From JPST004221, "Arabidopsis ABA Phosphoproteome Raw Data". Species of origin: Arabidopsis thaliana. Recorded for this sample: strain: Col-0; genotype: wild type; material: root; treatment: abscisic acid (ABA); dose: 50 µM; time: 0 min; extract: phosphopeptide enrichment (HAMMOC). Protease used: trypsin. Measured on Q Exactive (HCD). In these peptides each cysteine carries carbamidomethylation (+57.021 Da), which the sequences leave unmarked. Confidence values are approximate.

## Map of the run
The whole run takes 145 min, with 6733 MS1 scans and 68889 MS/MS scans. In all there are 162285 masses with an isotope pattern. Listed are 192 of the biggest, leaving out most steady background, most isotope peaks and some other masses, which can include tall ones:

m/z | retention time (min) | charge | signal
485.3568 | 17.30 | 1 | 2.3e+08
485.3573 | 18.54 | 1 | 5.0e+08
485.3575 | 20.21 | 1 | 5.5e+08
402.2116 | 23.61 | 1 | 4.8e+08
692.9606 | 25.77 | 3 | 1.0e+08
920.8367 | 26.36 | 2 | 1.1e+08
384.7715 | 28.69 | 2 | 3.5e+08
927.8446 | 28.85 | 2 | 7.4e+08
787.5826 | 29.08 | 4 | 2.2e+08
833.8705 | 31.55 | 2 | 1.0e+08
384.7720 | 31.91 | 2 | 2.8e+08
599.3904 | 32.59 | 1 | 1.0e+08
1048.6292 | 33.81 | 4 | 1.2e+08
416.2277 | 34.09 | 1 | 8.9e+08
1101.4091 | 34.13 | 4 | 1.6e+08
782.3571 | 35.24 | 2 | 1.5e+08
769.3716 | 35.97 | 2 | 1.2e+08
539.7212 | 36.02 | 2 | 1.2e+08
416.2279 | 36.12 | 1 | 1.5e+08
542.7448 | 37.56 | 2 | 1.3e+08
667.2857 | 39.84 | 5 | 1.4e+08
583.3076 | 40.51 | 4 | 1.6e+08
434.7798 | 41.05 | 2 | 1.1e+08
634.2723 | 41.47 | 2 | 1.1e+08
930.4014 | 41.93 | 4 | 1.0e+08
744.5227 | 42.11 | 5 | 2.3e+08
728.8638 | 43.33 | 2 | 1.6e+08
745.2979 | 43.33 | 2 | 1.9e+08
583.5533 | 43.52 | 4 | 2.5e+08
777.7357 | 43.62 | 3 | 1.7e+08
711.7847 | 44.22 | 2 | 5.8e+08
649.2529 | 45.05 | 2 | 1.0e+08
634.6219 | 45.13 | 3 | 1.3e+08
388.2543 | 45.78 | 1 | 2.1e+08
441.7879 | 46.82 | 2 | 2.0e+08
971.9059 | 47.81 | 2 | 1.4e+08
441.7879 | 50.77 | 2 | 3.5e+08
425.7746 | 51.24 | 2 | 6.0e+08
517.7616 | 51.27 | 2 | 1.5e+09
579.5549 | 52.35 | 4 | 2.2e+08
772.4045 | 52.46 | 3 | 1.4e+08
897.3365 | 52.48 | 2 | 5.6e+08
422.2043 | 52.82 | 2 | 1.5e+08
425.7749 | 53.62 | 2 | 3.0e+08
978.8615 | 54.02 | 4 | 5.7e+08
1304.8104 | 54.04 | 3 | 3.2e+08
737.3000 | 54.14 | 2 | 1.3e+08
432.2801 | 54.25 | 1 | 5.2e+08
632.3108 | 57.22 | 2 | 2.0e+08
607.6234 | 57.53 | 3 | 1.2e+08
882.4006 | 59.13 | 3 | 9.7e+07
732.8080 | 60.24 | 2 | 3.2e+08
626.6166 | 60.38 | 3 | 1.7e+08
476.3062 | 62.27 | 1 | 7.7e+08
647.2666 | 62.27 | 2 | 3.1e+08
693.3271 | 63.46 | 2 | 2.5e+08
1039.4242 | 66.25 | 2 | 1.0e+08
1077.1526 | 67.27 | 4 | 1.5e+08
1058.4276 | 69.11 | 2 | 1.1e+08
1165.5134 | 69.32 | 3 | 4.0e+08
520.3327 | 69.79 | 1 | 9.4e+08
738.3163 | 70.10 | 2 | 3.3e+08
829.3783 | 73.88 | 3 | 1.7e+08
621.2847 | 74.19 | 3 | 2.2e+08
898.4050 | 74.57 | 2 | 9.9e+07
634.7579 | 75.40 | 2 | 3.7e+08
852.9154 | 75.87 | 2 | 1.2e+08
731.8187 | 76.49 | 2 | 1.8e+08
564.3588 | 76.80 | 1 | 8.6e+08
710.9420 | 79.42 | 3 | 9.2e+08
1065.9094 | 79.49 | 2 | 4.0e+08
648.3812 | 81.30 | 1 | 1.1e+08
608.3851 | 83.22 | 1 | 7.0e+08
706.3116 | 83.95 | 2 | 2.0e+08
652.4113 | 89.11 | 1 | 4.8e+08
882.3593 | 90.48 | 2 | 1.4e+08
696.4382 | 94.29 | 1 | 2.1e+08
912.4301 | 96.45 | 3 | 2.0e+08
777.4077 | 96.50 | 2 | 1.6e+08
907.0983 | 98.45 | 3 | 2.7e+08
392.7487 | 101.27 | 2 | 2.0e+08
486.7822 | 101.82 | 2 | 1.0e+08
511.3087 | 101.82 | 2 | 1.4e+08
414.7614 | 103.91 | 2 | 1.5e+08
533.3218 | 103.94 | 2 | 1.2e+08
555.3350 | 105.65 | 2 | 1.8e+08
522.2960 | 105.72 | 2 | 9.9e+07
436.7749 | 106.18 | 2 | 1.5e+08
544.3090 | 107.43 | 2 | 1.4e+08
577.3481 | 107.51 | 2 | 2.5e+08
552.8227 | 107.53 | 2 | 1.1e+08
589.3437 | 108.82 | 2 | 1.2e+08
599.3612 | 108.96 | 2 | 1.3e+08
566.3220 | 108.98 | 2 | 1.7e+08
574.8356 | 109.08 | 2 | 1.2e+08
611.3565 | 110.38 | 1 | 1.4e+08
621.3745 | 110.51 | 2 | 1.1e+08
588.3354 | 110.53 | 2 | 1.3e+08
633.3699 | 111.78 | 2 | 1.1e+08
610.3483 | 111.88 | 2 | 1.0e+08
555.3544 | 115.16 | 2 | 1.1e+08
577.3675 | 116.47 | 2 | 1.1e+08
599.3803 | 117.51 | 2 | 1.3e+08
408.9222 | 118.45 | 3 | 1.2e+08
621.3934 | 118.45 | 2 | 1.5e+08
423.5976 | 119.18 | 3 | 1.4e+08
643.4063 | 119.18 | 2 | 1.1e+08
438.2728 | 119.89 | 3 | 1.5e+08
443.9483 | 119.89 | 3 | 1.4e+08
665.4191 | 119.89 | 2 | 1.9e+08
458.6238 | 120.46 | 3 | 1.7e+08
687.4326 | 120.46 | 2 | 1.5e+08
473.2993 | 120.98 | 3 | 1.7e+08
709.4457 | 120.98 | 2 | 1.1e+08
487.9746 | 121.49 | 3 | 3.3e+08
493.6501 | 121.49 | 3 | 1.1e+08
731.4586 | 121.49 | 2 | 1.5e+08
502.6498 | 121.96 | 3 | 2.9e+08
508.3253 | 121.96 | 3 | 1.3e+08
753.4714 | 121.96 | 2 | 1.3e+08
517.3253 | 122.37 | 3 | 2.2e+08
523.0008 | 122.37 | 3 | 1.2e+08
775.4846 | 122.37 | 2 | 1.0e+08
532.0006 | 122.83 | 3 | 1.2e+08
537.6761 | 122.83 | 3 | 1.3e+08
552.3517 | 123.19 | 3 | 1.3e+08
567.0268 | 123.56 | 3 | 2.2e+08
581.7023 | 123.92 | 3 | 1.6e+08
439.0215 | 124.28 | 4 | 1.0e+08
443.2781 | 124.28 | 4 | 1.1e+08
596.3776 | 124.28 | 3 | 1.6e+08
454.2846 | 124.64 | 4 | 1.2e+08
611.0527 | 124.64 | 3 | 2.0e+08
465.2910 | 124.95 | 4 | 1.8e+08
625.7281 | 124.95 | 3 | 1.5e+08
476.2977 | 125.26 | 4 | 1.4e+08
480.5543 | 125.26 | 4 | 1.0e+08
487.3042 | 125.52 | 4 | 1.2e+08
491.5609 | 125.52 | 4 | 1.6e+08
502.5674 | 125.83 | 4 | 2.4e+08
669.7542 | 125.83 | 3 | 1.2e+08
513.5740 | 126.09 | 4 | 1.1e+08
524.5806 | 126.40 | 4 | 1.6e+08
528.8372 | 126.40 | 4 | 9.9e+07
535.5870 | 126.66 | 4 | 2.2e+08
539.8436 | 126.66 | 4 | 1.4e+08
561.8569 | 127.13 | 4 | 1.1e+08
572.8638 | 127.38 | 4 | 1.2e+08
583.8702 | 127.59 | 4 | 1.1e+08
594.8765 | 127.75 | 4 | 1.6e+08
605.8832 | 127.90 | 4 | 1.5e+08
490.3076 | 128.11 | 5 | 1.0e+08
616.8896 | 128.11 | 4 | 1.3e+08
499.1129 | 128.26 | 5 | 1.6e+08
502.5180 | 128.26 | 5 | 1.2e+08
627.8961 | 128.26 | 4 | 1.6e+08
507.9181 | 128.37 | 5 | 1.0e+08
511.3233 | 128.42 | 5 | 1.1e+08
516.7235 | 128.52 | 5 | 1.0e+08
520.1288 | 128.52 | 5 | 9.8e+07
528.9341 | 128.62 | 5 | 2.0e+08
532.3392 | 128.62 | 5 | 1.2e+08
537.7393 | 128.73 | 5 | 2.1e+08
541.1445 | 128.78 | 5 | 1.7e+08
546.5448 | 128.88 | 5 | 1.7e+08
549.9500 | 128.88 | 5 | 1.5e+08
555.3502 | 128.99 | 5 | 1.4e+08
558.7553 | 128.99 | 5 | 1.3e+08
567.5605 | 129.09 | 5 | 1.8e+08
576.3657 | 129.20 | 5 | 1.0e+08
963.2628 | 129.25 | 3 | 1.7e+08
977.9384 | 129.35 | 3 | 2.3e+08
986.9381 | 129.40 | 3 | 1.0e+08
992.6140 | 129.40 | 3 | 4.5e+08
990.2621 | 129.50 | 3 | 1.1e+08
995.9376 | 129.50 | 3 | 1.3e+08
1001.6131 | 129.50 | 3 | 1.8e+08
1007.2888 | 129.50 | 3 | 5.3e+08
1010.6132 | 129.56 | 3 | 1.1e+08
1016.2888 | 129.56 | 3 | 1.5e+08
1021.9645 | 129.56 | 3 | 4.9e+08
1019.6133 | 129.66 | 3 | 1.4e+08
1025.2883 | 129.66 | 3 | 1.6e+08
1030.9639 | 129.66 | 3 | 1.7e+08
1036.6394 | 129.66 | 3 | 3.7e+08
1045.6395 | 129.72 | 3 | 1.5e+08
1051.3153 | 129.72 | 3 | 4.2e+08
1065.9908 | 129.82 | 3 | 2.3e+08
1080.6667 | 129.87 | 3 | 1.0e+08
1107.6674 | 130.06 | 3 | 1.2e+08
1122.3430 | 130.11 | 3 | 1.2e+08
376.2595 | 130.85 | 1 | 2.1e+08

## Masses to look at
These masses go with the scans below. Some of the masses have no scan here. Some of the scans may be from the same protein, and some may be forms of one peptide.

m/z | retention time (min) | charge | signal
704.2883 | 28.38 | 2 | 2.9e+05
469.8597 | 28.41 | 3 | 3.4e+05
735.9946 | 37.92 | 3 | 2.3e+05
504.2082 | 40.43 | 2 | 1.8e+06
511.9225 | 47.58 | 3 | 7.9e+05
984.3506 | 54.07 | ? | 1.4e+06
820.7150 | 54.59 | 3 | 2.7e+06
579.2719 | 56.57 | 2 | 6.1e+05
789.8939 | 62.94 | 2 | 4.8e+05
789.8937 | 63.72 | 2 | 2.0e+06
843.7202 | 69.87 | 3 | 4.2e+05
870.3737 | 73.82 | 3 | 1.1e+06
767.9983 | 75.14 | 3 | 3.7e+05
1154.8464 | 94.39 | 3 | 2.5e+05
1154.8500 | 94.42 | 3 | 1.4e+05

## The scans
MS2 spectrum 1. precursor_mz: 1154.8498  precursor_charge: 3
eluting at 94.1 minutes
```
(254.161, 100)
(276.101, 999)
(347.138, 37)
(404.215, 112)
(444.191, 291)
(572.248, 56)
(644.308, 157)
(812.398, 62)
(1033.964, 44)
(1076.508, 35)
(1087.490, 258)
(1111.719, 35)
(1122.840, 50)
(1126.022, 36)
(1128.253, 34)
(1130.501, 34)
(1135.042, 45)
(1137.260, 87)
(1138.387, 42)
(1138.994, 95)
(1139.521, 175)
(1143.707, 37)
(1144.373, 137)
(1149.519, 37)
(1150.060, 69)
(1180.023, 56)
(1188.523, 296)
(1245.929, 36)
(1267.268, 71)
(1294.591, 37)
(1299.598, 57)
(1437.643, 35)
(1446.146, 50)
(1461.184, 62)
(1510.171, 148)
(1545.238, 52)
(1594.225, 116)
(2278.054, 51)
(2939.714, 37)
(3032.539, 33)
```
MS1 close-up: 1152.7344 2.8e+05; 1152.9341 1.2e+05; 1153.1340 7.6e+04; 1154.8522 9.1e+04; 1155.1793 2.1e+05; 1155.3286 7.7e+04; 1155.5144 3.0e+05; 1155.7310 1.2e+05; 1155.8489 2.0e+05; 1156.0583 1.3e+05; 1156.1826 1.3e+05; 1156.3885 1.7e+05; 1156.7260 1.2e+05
What each peak is: y2 276.101, b22^2 1188.523, y4 444.191, y10 1087.490, internal-PM[Oxidation]GTLQ 644.308, b28^2 1510.171, b30^2 1594.225, b2 254.161, b21^2 1138.994, b28-H3PO4^2 1461.184, y5 572.248, b30-H3PO4^2 1545.238, b22-H3PO4 2278.054, b27^2 1446.146, y3 347.138, b27-NH3^2 1437.643
Sequence: RPPGGS[Phospho]PTYSTGSQSAHWDNIVPM[Oxidation]GTLQPAPC
Confidence: 25%
Lower-ranked matches: RPPGGSPTYSTGSQS[Phospho]AHWDNIVPM[Oxidation]GTLQPAPC, probability 10%; RPPGGSPTYS[Phospho]TGSQSAHWDNIVPM[Oxidation]GTLQPAPC, probability 10%; RPPGGSPTYSTGS[Phospho]QSAHWDNIVPM[Oxidation]GTLQPAPC, probability 10%

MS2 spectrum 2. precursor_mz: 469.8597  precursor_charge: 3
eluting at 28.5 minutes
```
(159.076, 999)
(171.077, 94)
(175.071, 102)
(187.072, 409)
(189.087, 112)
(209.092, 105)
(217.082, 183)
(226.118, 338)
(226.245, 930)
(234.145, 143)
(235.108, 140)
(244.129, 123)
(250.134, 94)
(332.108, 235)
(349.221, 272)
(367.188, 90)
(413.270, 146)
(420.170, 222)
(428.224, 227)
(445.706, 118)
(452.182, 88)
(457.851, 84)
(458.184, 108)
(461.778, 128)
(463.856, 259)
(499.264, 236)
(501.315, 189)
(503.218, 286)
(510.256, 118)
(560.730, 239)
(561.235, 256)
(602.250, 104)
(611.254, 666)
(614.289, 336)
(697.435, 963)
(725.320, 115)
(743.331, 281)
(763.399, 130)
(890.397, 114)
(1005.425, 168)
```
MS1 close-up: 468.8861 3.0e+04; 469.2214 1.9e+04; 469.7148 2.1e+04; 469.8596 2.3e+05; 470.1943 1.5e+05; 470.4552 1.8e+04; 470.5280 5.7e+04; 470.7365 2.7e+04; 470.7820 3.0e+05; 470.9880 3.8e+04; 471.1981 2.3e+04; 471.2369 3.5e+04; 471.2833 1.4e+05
What each peak is: a2 159.076, y11^2 611.254, b2 187.072, y6 614.289, y9^2 503.218, y7 743.331, p-H2O^3 463.856, y10^2 iso1 561.235, y10^2 560.730, y5 499.264, internal-TDD 332.108, y4 428.224, internal-TD 217.082, y9 1005.425, y2 234.145, y8^2 445.706, y7-H2O 725.320, y8 890.397, internal-TD-CO 189.087, y11-H2O^2 602.250, y5^2 250.134
Sequence: DATDDFEDAGHSK
Confidence: 99%

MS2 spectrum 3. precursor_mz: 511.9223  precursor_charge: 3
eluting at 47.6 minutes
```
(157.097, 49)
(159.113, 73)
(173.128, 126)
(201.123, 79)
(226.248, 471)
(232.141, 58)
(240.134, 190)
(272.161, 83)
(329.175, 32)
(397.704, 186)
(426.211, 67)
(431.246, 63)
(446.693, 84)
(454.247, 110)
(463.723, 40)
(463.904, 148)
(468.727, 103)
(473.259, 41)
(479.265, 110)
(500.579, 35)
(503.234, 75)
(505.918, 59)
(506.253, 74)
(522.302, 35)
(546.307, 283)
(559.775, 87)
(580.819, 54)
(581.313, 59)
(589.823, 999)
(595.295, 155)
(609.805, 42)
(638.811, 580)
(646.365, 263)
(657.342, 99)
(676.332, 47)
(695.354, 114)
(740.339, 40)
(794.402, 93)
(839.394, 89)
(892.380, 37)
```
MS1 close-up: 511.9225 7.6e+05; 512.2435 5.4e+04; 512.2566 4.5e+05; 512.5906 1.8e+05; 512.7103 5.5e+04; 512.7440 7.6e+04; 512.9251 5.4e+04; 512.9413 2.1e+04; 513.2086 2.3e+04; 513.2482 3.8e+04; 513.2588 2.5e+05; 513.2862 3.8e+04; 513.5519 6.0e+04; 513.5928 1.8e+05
What each peak is: y12-H3PO4^2 589.823, y12^2 638.811, y11-H3PO4^2 546.307, y13-H3PO4^2 646.365, b3-H2O 240.134, y8-H3PO4^2 397.704, y11^2 595.295, y13^3 463.904, internal-SL-CO 173.128, y13^2 695.354, y9-H3PO4^2 454.247, p-H3PO4^3 479.265, y7-H3PO4 657.342, y8-H3PO4 794.402, y10^2 559.775, y8^2 446.693, internal-LSA 272.161, internal-SL 201.123, y9^2 503.234, p-H2O^3 iso1 506.253, y12^3 426.211, p-H2O^3 505.918, y2 232.141, y8 892.380, y7-H3PO4^2 329.175
Sequence: GSLSALLHGNKGS[Phospho]GR
Confidence: 99%

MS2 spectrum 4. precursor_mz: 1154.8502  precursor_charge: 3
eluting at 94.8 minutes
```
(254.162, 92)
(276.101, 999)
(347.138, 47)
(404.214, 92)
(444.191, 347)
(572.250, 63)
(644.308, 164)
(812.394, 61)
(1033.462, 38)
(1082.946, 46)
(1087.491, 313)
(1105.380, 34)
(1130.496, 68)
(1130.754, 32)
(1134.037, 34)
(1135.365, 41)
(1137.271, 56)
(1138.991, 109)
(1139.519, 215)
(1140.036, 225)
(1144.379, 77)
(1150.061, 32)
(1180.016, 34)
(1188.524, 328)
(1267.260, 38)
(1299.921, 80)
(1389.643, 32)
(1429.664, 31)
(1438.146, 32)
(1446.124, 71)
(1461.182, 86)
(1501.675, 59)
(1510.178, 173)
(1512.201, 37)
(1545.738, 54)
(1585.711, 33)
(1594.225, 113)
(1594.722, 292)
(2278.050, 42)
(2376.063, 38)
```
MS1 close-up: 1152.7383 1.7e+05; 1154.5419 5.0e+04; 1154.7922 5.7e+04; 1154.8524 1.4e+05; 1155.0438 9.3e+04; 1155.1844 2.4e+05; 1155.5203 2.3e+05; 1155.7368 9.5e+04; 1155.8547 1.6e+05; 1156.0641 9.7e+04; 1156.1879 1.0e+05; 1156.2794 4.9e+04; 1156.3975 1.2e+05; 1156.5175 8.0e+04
What each peak is: y2 276.101, y4 444.191, b22^2 1188.524, y10 1087.491, b30^2 iso1 1594.722, b28^2 1510.178, internal-PM[Oxidation]GTLQ 644.308, b30^2 1594.225, b21^2 1138.991, b2 254.162, b28-H3PO4^2 1461.182, y5 572.250, y3 347.138, b22-H3PO4 2278.050, b20-H3PO4^2 1033.462, b22-NH3^2 1180.016, b30-NH3^2 1585.711
Sequence: RPPGGS[Phospho]PTYSTGSQSAHWDNIVPM[Oxidation]GTLQPAPC
Confidence: 35%
Lower-ranked matches: RPPGGSPTYSTGSQS[Phospho]AHWDNIVPM[Oxidation]GTLQPAPC, probability 15%; RPPGGSPTYS[Phospho]TGSQSAHWDNIVPM[Oxidation]GTLQPAPC, probability 15%; RPPGGSPTYSTGS[Phospho]QSAHWDNIVPM[Oxidation]GTLQPAPC, probability 10%

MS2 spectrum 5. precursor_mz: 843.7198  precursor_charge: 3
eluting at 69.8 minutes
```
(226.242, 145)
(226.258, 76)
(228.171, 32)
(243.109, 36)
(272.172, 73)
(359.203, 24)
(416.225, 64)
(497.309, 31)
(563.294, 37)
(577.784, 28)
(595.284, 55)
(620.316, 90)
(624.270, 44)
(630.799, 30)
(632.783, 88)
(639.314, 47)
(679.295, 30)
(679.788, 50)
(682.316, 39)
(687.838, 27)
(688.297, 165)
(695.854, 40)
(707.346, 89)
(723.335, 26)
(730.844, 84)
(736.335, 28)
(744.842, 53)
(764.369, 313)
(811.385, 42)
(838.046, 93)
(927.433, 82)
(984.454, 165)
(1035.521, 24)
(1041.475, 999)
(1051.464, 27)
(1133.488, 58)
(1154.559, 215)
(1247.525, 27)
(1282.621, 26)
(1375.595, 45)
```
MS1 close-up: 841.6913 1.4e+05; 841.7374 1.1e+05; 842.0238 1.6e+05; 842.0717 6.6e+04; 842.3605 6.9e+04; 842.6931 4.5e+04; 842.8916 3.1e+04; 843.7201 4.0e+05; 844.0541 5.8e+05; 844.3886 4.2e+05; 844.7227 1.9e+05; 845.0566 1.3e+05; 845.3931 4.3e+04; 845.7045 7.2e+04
What each peak is: y11 1041.475, y8 764.369, y12 1154.559, y10 984.454, b12^2 688.297, p-NH3^3 838.046, y6 620.316, y7 707.346, y9 927.433, y2 272.172, y4 416.225, b10 1133.488, b5 595.284, b13^2 744.842, b12-NH3^2 679.788, b12-H3PO4^2 639.314, b12 1375.595, b11^2 624.270, b13-H3PO4^2 695.854, b6 682.316, y5 563.294, internal-NQ 243.109, b2 228.171, b5-H3PO4 497.309, b12-H2O^2 679.295, y12^2 577.784, b11 1247.525, y13 1282.621, y3 359.203
Sequence: VKS[Phospho]SLSSSYNNQIGGYGSGFGSPR
Confidence: 65%
Lower-ranked matches: VKSS[Phospho]LSSSYNNQIGGYGSGFGSPR, probability 30%

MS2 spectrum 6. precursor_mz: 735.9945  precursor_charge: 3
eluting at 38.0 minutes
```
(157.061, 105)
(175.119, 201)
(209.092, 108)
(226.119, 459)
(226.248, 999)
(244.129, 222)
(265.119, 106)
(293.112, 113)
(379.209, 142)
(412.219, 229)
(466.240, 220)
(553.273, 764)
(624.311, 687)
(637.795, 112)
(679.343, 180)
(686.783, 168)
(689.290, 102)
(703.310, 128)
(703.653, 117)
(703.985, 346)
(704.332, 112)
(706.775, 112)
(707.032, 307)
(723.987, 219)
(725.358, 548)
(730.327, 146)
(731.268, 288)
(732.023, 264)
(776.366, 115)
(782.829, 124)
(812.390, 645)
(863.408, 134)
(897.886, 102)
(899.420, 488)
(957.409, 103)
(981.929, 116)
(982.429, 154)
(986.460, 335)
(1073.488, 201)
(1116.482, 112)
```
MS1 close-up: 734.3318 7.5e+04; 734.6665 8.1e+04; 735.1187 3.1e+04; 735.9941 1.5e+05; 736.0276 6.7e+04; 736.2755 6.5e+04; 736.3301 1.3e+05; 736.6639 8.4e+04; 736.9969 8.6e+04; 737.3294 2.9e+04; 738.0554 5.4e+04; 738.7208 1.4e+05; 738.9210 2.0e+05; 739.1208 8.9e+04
What each peak is: y5 553.273, y6 624.311, y8 812.390, y7 725.358, y9 899.420, b2-H2O 226.119, y10 986.460, b4 412.219, b2 244.129, y4 466.240, y11 1073.488, y1 175.119, b7-H3PO4 679.343, y20^2 iso1 982.429, y3 379.209, b16-H2O^2 782.829, y20^2 981.929, b9-H2O 957.409, y18^2 897.886
Sequence: DKPAPST[Phospho]PTGTSSSSTASSGFR
Confidence: 60%
Lower-ranked matches: DKPAPS[Phospho]TPTGTSSSSTASSGFR, probability 35%

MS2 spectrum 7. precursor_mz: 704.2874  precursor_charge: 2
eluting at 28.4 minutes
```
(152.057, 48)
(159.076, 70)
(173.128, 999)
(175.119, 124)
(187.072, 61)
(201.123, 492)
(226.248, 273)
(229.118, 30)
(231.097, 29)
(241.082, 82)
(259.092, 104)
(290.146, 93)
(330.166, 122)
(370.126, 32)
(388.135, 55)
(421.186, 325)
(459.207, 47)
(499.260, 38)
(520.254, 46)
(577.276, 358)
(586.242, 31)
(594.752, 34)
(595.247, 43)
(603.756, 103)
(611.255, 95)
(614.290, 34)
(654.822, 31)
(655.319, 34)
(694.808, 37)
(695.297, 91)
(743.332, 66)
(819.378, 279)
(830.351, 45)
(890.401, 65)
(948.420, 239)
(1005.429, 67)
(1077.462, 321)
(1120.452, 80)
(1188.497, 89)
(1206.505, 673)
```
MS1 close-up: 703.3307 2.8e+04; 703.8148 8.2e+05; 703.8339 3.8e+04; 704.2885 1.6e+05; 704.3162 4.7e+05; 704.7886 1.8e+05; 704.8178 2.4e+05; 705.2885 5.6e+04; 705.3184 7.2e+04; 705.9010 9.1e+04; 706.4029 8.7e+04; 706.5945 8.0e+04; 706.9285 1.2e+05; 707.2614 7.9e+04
The same neutral mass as scan 2, at another charge and at about the same time. Shared peaks include scan 2's b2, y5, y6, y7, y8, y9 and y11^2.
What each peak is: y11^2 611.255, y10 1120.452, a2 159.076, y9 1005.429, y7 743.332, y8 890.401, b2 187.072, y5 499.260, y6 614.290
Sequence: DATDDFEDAGHSK
Confidence: 90%
Likely interfering peptide: TVEEENQGVMDR (2+), giving y1 175.119, b2 201.123, y2 290.146, b3 330.166, y3 421.186, b4 459.207, y4 520.254, y5 577.276, y7 819.378, b7 830.351, y8 948.420, y9 1077.462, y10 1206.505

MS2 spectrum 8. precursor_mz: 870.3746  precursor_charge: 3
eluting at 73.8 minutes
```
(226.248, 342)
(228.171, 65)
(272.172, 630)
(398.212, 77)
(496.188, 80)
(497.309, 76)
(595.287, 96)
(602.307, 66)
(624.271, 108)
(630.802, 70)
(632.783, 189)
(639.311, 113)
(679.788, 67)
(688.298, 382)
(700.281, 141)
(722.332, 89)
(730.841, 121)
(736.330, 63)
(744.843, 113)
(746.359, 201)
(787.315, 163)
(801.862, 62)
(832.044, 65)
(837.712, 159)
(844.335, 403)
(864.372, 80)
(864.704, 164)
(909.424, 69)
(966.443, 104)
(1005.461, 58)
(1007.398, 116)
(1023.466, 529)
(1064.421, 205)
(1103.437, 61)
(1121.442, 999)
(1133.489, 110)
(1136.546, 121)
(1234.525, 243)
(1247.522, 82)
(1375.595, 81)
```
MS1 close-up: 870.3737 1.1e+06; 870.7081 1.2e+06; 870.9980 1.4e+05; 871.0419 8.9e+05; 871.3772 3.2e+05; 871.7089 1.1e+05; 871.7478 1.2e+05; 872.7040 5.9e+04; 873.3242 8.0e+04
What each peak is: y11 1121.442, y2 272.172, y11-H3PO4 1023.466, y8 844.335, b12^2 688.298, y12 1234.525, y10 1064.421, y8-H3PO4 746.359, p-NH3^3 864.704, y7 787.315, p-H3PO4^3 837.712, y6 700.281, y12-H3PO4 1136.546, y9 1007.398, b12-H3PO4^2 639.311, b13^2 744.843, b10 1133.489, b11^2 624.271, y10-H3PO4 966.443, b5 595.287, b11 1247.522, b12 1375.595, p-H2O^3 864.372, y4 496.188, y4-H3PO4 398.212, b5-H3PO4 497.309, y9-H3PO4 909.424, b12-NH3^2 679.788, y6-H3PO4 602.307, b2 228.171, b13-NH3^2 736.330, b15^2 801.862, y11-H2O 1103.437
Sequence: VKS[Phospho]SLSSSYNNQIGGYGSGFGS[Phospho]PR
Confidence: 45%
Lower-ranked matches: VKSS[Phospho]LSSSYNNQIGGYGSGFGS[Phospho]PR, probability 20%; VKSSLSSSY[Phospho]NNQIGGYGSGFGS[Phospho]PR, probability 15%; VKSSLS[Phospho]SSYNNQIGGYGSGFGS[Phospho]PR, probability 5%

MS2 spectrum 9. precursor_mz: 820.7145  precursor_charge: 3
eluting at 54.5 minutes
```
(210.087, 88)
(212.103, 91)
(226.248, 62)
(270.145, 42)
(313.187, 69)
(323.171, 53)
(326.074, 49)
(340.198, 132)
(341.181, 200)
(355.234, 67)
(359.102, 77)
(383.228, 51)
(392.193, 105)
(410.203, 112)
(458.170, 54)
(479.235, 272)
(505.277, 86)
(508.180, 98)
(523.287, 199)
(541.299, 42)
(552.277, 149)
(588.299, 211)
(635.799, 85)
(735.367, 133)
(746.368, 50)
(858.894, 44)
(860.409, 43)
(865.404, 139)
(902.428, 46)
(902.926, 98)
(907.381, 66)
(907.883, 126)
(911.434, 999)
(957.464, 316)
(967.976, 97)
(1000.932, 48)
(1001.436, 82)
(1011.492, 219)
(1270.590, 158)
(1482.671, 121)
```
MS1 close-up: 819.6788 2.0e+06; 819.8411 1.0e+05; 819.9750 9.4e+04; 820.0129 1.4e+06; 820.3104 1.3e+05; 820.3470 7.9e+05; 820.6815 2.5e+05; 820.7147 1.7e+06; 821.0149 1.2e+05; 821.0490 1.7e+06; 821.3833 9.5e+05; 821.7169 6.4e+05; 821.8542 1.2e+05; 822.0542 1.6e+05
What each peak is: y17^2 911.434, y9 957.464, y9^2 479.235, y19^2 1011.492, y5 588.299, b4-H3PO4 341.181, y12 1270.590, internal-PNKPD 552.277, internal-PNK 340.198, y14 1482.671, y17-NH3^2 902.926, b5-H2O 508.180, y18^2 967.976, internal-PN 212.103, y12^2 635.799, y7 746.368, b3 326.074, y17-H2O^2 902.428, y8 860.409, b6-H3PO4 541.299
Sequence: AS[Phospho]SISIPNKPDPSEPNSAPSEQK
Confidence: 50%
Lower-ranked matches: ASS[Phospho]ISIPNKPDPSEPNSAPSEQK, probability 40%

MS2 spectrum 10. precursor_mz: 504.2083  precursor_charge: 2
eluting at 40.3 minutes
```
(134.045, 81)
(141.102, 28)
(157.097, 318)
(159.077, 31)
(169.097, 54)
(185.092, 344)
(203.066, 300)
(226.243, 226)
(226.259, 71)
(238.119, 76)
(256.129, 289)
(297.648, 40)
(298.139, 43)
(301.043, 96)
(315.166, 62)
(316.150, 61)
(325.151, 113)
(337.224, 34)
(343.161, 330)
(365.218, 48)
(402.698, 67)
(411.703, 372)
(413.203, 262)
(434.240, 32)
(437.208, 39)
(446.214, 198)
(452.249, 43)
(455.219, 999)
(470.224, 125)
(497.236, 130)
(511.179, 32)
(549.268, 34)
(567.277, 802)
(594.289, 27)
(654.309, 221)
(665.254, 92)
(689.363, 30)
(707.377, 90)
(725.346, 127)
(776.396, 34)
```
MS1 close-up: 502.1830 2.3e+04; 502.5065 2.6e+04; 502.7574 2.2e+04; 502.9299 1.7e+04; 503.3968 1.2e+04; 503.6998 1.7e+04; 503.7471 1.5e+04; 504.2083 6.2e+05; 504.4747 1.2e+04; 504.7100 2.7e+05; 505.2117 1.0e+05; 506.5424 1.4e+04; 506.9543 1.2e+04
What each peak is: p-H3PO4^2 455.219, y6-H3PO4 567.277, b2 185.092, b4 343.161, a2 157.097, y2-H3PO4 203.066, b3 256.129, y4-H3PO4 413.203, y7-H3PO4 654.309, b6 497.236, y8-H3PO4 725.346, y5-H3PO4 470.224, b4-H2O 325.151, y2 301.043, y6 665.254, b8 707.377, y1 134.045, b3-H2O 238.119, a4 315.166, y3-H3PO4 316.150, internal-PA 169.097, internal-PGPL 365.218, b9-H3PO4 776.396, y4 511.179, internal-AS 159.077, b8-H2O 689.363, internal-PA-CO 141.102, b7 594.289
Sequence: SPASPGPLS[Phospho]D
Confidence: 99%

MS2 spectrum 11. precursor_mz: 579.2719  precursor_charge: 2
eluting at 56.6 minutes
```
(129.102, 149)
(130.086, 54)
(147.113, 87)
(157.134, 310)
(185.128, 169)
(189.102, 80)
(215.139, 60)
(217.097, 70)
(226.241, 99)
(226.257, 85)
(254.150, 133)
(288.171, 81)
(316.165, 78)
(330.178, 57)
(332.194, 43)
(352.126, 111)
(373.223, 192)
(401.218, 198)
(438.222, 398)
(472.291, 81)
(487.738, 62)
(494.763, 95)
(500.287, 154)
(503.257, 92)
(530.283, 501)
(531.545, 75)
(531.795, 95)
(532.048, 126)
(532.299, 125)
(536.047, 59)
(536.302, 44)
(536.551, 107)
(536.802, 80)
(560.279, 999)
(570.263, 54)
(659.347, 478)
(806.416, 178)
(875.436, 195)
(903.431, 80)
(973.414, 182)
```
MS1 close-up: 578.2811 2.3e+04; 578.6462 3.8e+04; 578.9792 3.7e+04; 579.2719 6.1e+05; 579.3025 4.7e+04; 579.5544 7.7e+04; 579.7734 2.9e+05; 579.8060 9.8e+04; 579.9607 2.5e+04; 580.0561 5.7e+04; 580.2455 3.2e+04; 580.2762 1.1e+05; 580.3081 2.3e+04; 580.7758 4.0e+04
What each peak is: y7 560.279, p-H3PO4^2 530.283, y8 659.347, y10-H3PO4^2 438.222, a2 157.134, b4-H3PO4 401.218, y10-H3PO4 875.436, y10 973.414, y9 806.416, b2 185.128, b5-H3PO4 500.287, y1-H2O 129.102, b3-H3PO4 254.150, b3 352.126, y11-H3PO4^2 494.763, y6 503.257, y1 147.113, y8^2 330.178, y1-NH3 130.086, p-H2O^2 570.263, y4 332.194
Sequence: ALS[Phospho]FVGGNGGAK
Confidence: 99%

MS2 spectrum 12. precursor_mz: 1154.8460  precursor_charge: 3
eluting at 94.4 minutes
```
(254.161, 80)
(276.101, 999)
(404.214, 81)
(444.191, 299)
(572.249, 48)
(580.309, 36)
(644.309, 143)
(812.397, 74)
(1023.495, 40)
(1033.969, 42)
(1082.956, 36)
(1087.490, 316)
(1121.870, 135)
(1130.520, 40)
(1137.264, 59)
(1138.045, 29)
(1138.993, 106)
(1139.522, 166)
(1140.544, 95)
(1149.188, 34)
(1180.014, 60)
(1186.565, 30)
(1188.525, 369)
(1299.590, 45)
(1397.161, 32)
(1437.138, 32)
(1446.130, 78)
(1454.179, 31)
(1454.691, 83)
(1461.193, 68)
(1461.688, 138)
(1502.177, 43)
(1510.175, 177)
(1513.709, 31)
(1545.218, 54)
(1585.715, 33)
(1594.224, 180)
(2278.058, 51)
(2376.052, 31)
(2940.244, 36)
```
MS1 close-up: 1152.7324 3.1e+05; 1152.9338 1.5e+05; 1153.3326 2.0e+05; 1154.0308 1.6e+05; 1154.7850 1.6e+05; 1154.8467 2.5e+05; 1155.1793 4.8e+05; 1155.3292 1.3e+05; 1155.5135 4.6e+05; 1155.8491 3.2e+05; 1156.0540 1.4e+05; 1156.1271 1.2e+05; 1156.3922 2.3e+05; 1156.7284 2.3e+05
What each peak is: y2 276.101, b22^2 1188.525, y10 1087.490, y4 444.191, b30^2 1594.224, b28^2 1510.175, internal-PM[Oxidation]GTLQ 644.309, b28-H3PO4^2 iso1 1461.688, b21^2 1138.993, b12-H3PO4 1140.544, b2 254.161, b28-H3PO4^2 1461.193, b22-NH3^2 1180.014, b30-H3PO4^2 1545.218, b22-H3PO4 2278.058, y5 572.249, y10-CH4SO 1023.495, b30-NH3^2 1585.715, b27-H3PO4^2 1397.161, b27-H2O^2 1437.138, b16-H3PO4 1513.709, b22 2376.052, y11 1186.565
Sequence: RPPGGS[Phospho]PTYSTGSQSAHWDNIVPM[Oxidation]GTLQPAPC
Confidence: 50%
Lower-ranked matches: RPPGGSPTYS[Phospho]TGSQSAHWDNIVPM[Oxidation]GTLQPAPC, probability 20%; RPPGGSPTYST[Phospho]GSQSAHWDNIVPM[Oxidation]GTLQPAPC, probability 5%; RPPGGSPT[Phospho]YSTGSQSAHWDNIVPM[Oxidation]GTLQPAPC, probability 5%

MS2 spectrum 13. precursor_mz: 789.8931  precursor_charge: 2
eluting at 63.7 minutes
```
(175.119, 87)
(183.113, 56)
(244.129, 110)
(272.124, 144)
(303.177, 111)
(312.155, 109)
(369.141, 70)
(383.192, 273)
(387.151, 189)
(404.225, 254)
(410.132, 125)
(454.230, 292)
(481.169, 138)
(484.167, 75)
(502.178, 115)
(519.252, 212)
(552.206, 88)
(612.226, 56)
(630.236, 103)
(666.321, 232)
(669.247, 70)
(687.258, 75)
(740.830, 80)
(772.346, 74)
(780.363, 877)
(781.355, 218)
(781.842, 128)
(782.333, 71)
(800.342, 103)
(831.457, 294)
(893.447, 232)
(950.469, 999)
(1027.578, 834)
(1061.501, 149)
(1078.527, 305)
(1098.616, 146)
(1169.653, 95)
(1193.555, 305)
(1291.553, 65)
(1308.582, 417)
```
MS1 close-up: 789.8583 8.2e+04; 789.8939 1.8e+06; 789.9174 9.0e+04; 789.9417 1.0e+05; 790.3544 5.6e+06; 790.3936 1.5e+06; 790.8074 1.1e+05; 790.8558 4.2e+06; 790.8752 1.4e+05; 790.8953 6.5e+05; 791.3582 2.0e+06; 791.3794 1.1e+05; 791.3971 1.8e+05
What each peak is: y11 1027.578, y9 831.457, b5-H3PO4 454.230, b4-H3PO4 383.192, y12 1098.616, internal-EAA 272.124, b4 481.169, b3 410.132, b3-H3PO4 312.155, y13 1169.653, b5 552.206, b2-H3PO4 183.113
Sequence: S[Phospho]IEAAPVPTSSAAVAK
Confidence: 90%

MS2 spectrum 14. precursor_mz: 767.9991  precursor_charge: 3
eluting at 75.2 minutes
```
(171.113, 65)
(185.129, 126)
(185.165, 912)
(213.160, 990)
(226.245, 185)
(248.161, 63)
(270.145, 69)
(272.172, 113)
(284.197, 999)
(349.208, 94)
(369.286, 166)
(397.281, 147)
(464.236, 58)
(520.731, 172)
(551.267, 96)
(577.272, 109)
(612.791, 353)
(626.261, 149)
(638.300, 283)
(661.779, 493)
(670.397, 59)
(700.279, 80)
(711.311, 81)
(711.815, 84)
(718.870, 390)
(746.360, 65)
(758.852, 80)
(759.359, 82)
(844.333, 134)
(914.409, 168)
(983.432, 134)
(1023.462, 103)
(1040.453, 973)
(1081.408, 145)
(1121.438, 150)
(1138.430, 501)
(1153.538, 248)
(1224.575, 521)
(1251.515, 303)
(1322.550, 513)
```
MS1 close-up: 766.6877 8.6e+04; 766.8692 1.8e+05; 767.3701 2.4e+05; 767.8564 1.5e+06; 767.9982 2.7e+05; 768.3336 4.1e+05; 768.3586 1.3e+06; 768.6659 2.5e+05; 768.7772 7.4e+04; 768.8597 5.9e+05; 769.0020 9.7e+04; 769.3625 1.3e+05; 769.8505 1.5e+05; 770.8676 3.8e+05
What each peak is: y11 1121.438, y8 844.333, y2 272.172, y11-H3PO4 1023.462, y6 700.279, b3-H2O 270.145, y8-H3PO4 746.360
Sequence: SSLSSSYNNQIGGYGSGFGS[Phospho]PR
Confidence: 55%

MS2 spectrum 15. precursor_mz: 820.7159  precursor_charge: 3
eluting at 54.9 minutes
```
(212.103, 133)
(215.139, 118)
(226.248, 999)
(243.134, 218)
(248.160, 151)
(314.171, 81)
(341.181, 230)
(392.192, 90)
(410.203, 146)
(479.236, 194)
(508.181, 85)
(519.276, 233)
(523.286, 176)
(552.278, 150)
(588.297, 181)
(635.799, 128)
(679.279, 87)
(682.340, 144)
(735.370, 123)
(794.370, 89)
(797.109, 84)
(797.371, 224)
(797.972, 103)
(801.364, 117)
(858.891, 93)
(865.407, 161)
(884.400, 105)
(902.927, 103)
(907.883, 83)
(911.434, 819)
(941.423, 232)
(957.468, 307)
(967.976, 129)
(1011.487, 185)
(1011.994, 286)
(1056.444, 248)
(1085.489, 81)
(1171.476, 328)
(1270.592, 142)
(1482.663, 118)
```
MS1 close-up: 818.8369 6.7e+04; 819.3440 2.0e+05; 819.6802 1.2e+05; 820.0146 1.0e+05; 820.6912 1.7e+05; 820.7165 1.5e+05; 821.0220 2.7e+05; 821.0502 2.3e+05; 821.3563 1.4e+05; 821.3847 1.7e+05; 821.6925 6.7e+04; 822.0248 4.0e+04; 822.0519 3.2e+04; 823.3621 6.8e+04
What each peak is: y17^2 911.434, y9 957.468, y19^2 iso1 1011.994, b4-H3PO4 341.181, y15-NH3^2 797.371, y9^2 479.236, y19^2 1011.487, y5 588.297, internal-PNKPD 552.278, y12 1270.592, y18^2 967.976, y12^2 635.799, y14 1482.663, y17-NH3^2 902.927, b5-H2O 508.181
Sequence: AS[Phospho]SISIPNKPDPSEPNSAPSEQK
Confidence: 55%
Lower-ranked matches: ASS[Phospho]ISIPNKPDPSEPNSAPSEQK, probability 35%

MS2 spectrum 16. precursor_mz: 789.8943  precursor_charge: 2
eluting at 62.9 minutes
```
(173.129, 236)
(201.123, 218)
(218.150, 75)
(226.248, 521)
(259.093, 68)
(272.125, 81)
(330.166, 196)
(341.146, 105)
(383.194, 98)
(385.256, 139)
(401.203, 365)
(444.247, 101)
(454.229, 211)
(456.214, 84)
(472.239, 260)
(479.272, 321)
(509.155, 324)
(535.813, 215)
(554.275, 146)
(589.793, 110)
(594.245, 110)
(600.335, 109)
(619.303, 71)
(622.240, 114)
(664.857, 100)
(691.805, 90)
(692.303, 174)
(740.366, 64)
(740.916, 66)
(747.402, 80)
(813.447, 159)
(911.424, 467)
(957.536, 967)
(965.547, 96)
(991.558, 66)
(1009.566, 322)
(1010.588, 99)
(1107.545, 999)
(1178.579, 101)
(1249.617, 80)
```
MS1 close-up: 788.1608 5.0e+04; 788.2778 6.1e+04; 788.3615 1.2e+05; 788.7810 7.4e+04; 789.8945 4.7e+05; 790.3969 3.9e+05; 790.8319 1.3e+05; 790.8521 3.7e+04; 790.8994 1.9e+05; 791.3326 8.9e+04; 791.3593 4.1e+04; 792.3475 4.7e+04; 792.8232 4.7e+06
What each peak is: y11 1107.545, y9 911.424, b4 401.203, y11-H3PO4 1009.566, b5 472.239, a2 173.129, b2 201.123, b5-H2O 454.229, b3 330.166, y9-H3PO4 813.447, y11^2 554.275, y12^2 589.793, y12 1178.579, a5 444.247, b4-H2O 383.194, y9^2 456.214, internal-EAA 272.125, b8-H2O 747.402, y13 1249.617, y2 218.150
Sequence: SIEAAPVPTSS[Phospho]AAVAK
Confidence: 40%
Lower-ranked matches: SIEAAPVPTS[Phospho]SAAVAK, probability 35%; SIEAAPVPT[Phospho]SSAAVAK, probability 15%

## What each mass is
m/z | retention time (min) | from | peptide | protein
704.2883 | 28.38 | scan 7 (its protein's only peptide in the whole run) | DATDDFEDAGHSK | CB5-A (rests on one peptide)
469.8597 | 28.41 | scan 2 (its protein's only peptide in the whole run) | DATDDFEDAGHSK | CB5-A (rests on one peptide)
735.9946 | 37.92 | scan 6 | DKPAPST[Phospho]PTGTSSSSTASSGFR (site uncertain) | Transducin/WD40 repeat-like superfamily protein (F4IQ10)
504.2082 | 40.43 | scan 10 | SPASPGPLS[Phospho]D | At5g16590
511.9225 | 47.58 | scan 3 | GSLSALLHGNKGS[Phospho]GR | At5g16590
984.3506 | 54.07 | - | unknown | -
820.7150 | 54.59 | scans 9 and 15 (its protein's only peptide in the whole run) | AS[Phospho]SISIPNKPDPSEPNSAPSEQK (site uncertain) | UDP-N-acetylglucosamine--dolichyl-phosphate N-acetylglucosaminephosphotransferase (A0A178VV44) (rests on one peptide)
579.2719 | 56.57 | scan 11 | ALS[Phospho]FVGGNGGAK | Transducin/WD40 repeat-like superfamily protein (F4IQ10)
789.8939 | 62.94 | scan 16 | SIEAAPVPTSS[Phospho]AAVAK (site uncertain) | At5g16590
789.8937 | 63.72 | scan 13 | S[Phospho]IEAAPVPTSSAAVAK | At5g16590
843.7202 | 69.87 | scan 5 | VKS[Phospho]SLSSSYNNQIGGYGSGFGSPR (site uncertain) | At2g19810
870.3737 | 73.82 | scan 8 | VKS[Phospho]SLSSSYNNQIGGYGSGFGS[Phospho]PR (site uncertain) | At2g19810
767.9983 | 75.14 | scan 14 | SSLSSSYNNQIGGYGSGFGS[Phospho]PR (uncertain) | At2g19810, if the peptide is right
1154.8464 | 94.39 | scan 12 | RPPGGS[Phospho]PTYSTGSQSAHWDNIVPM[Oxidation]GTLQPAPC (site uncertain) | Transducin/WD40 repeat-like superfamily protein (F4IQ10)
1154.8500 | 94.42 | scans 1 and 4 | RPPGGS[Phospho]PTYSTGSQSAHWDNIVPM[Oxidation]GTLQPAPC (only a guess) | Transducin/WD40 repeat-like superfamily protein (F4IQ10), if the peptide is right

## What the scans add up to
- Scans 3, 10, 13 and 16: 3 peptides of Probable inactive receptor kinase At5g16590 (At5g16590, Q9FMD7). These scans cover residues 282-297, 421-435 and 616-625 of its 625 residues.
- Scans 6, 11 and 12: 3 peptides of Transducin/WD40 repeat-like superfamily protein (At2g37160, F4IQ10). These scans cover residues 98-119, 134-145 and 469-500 of its 573 residues. Scans 1 and 4 may belong here too.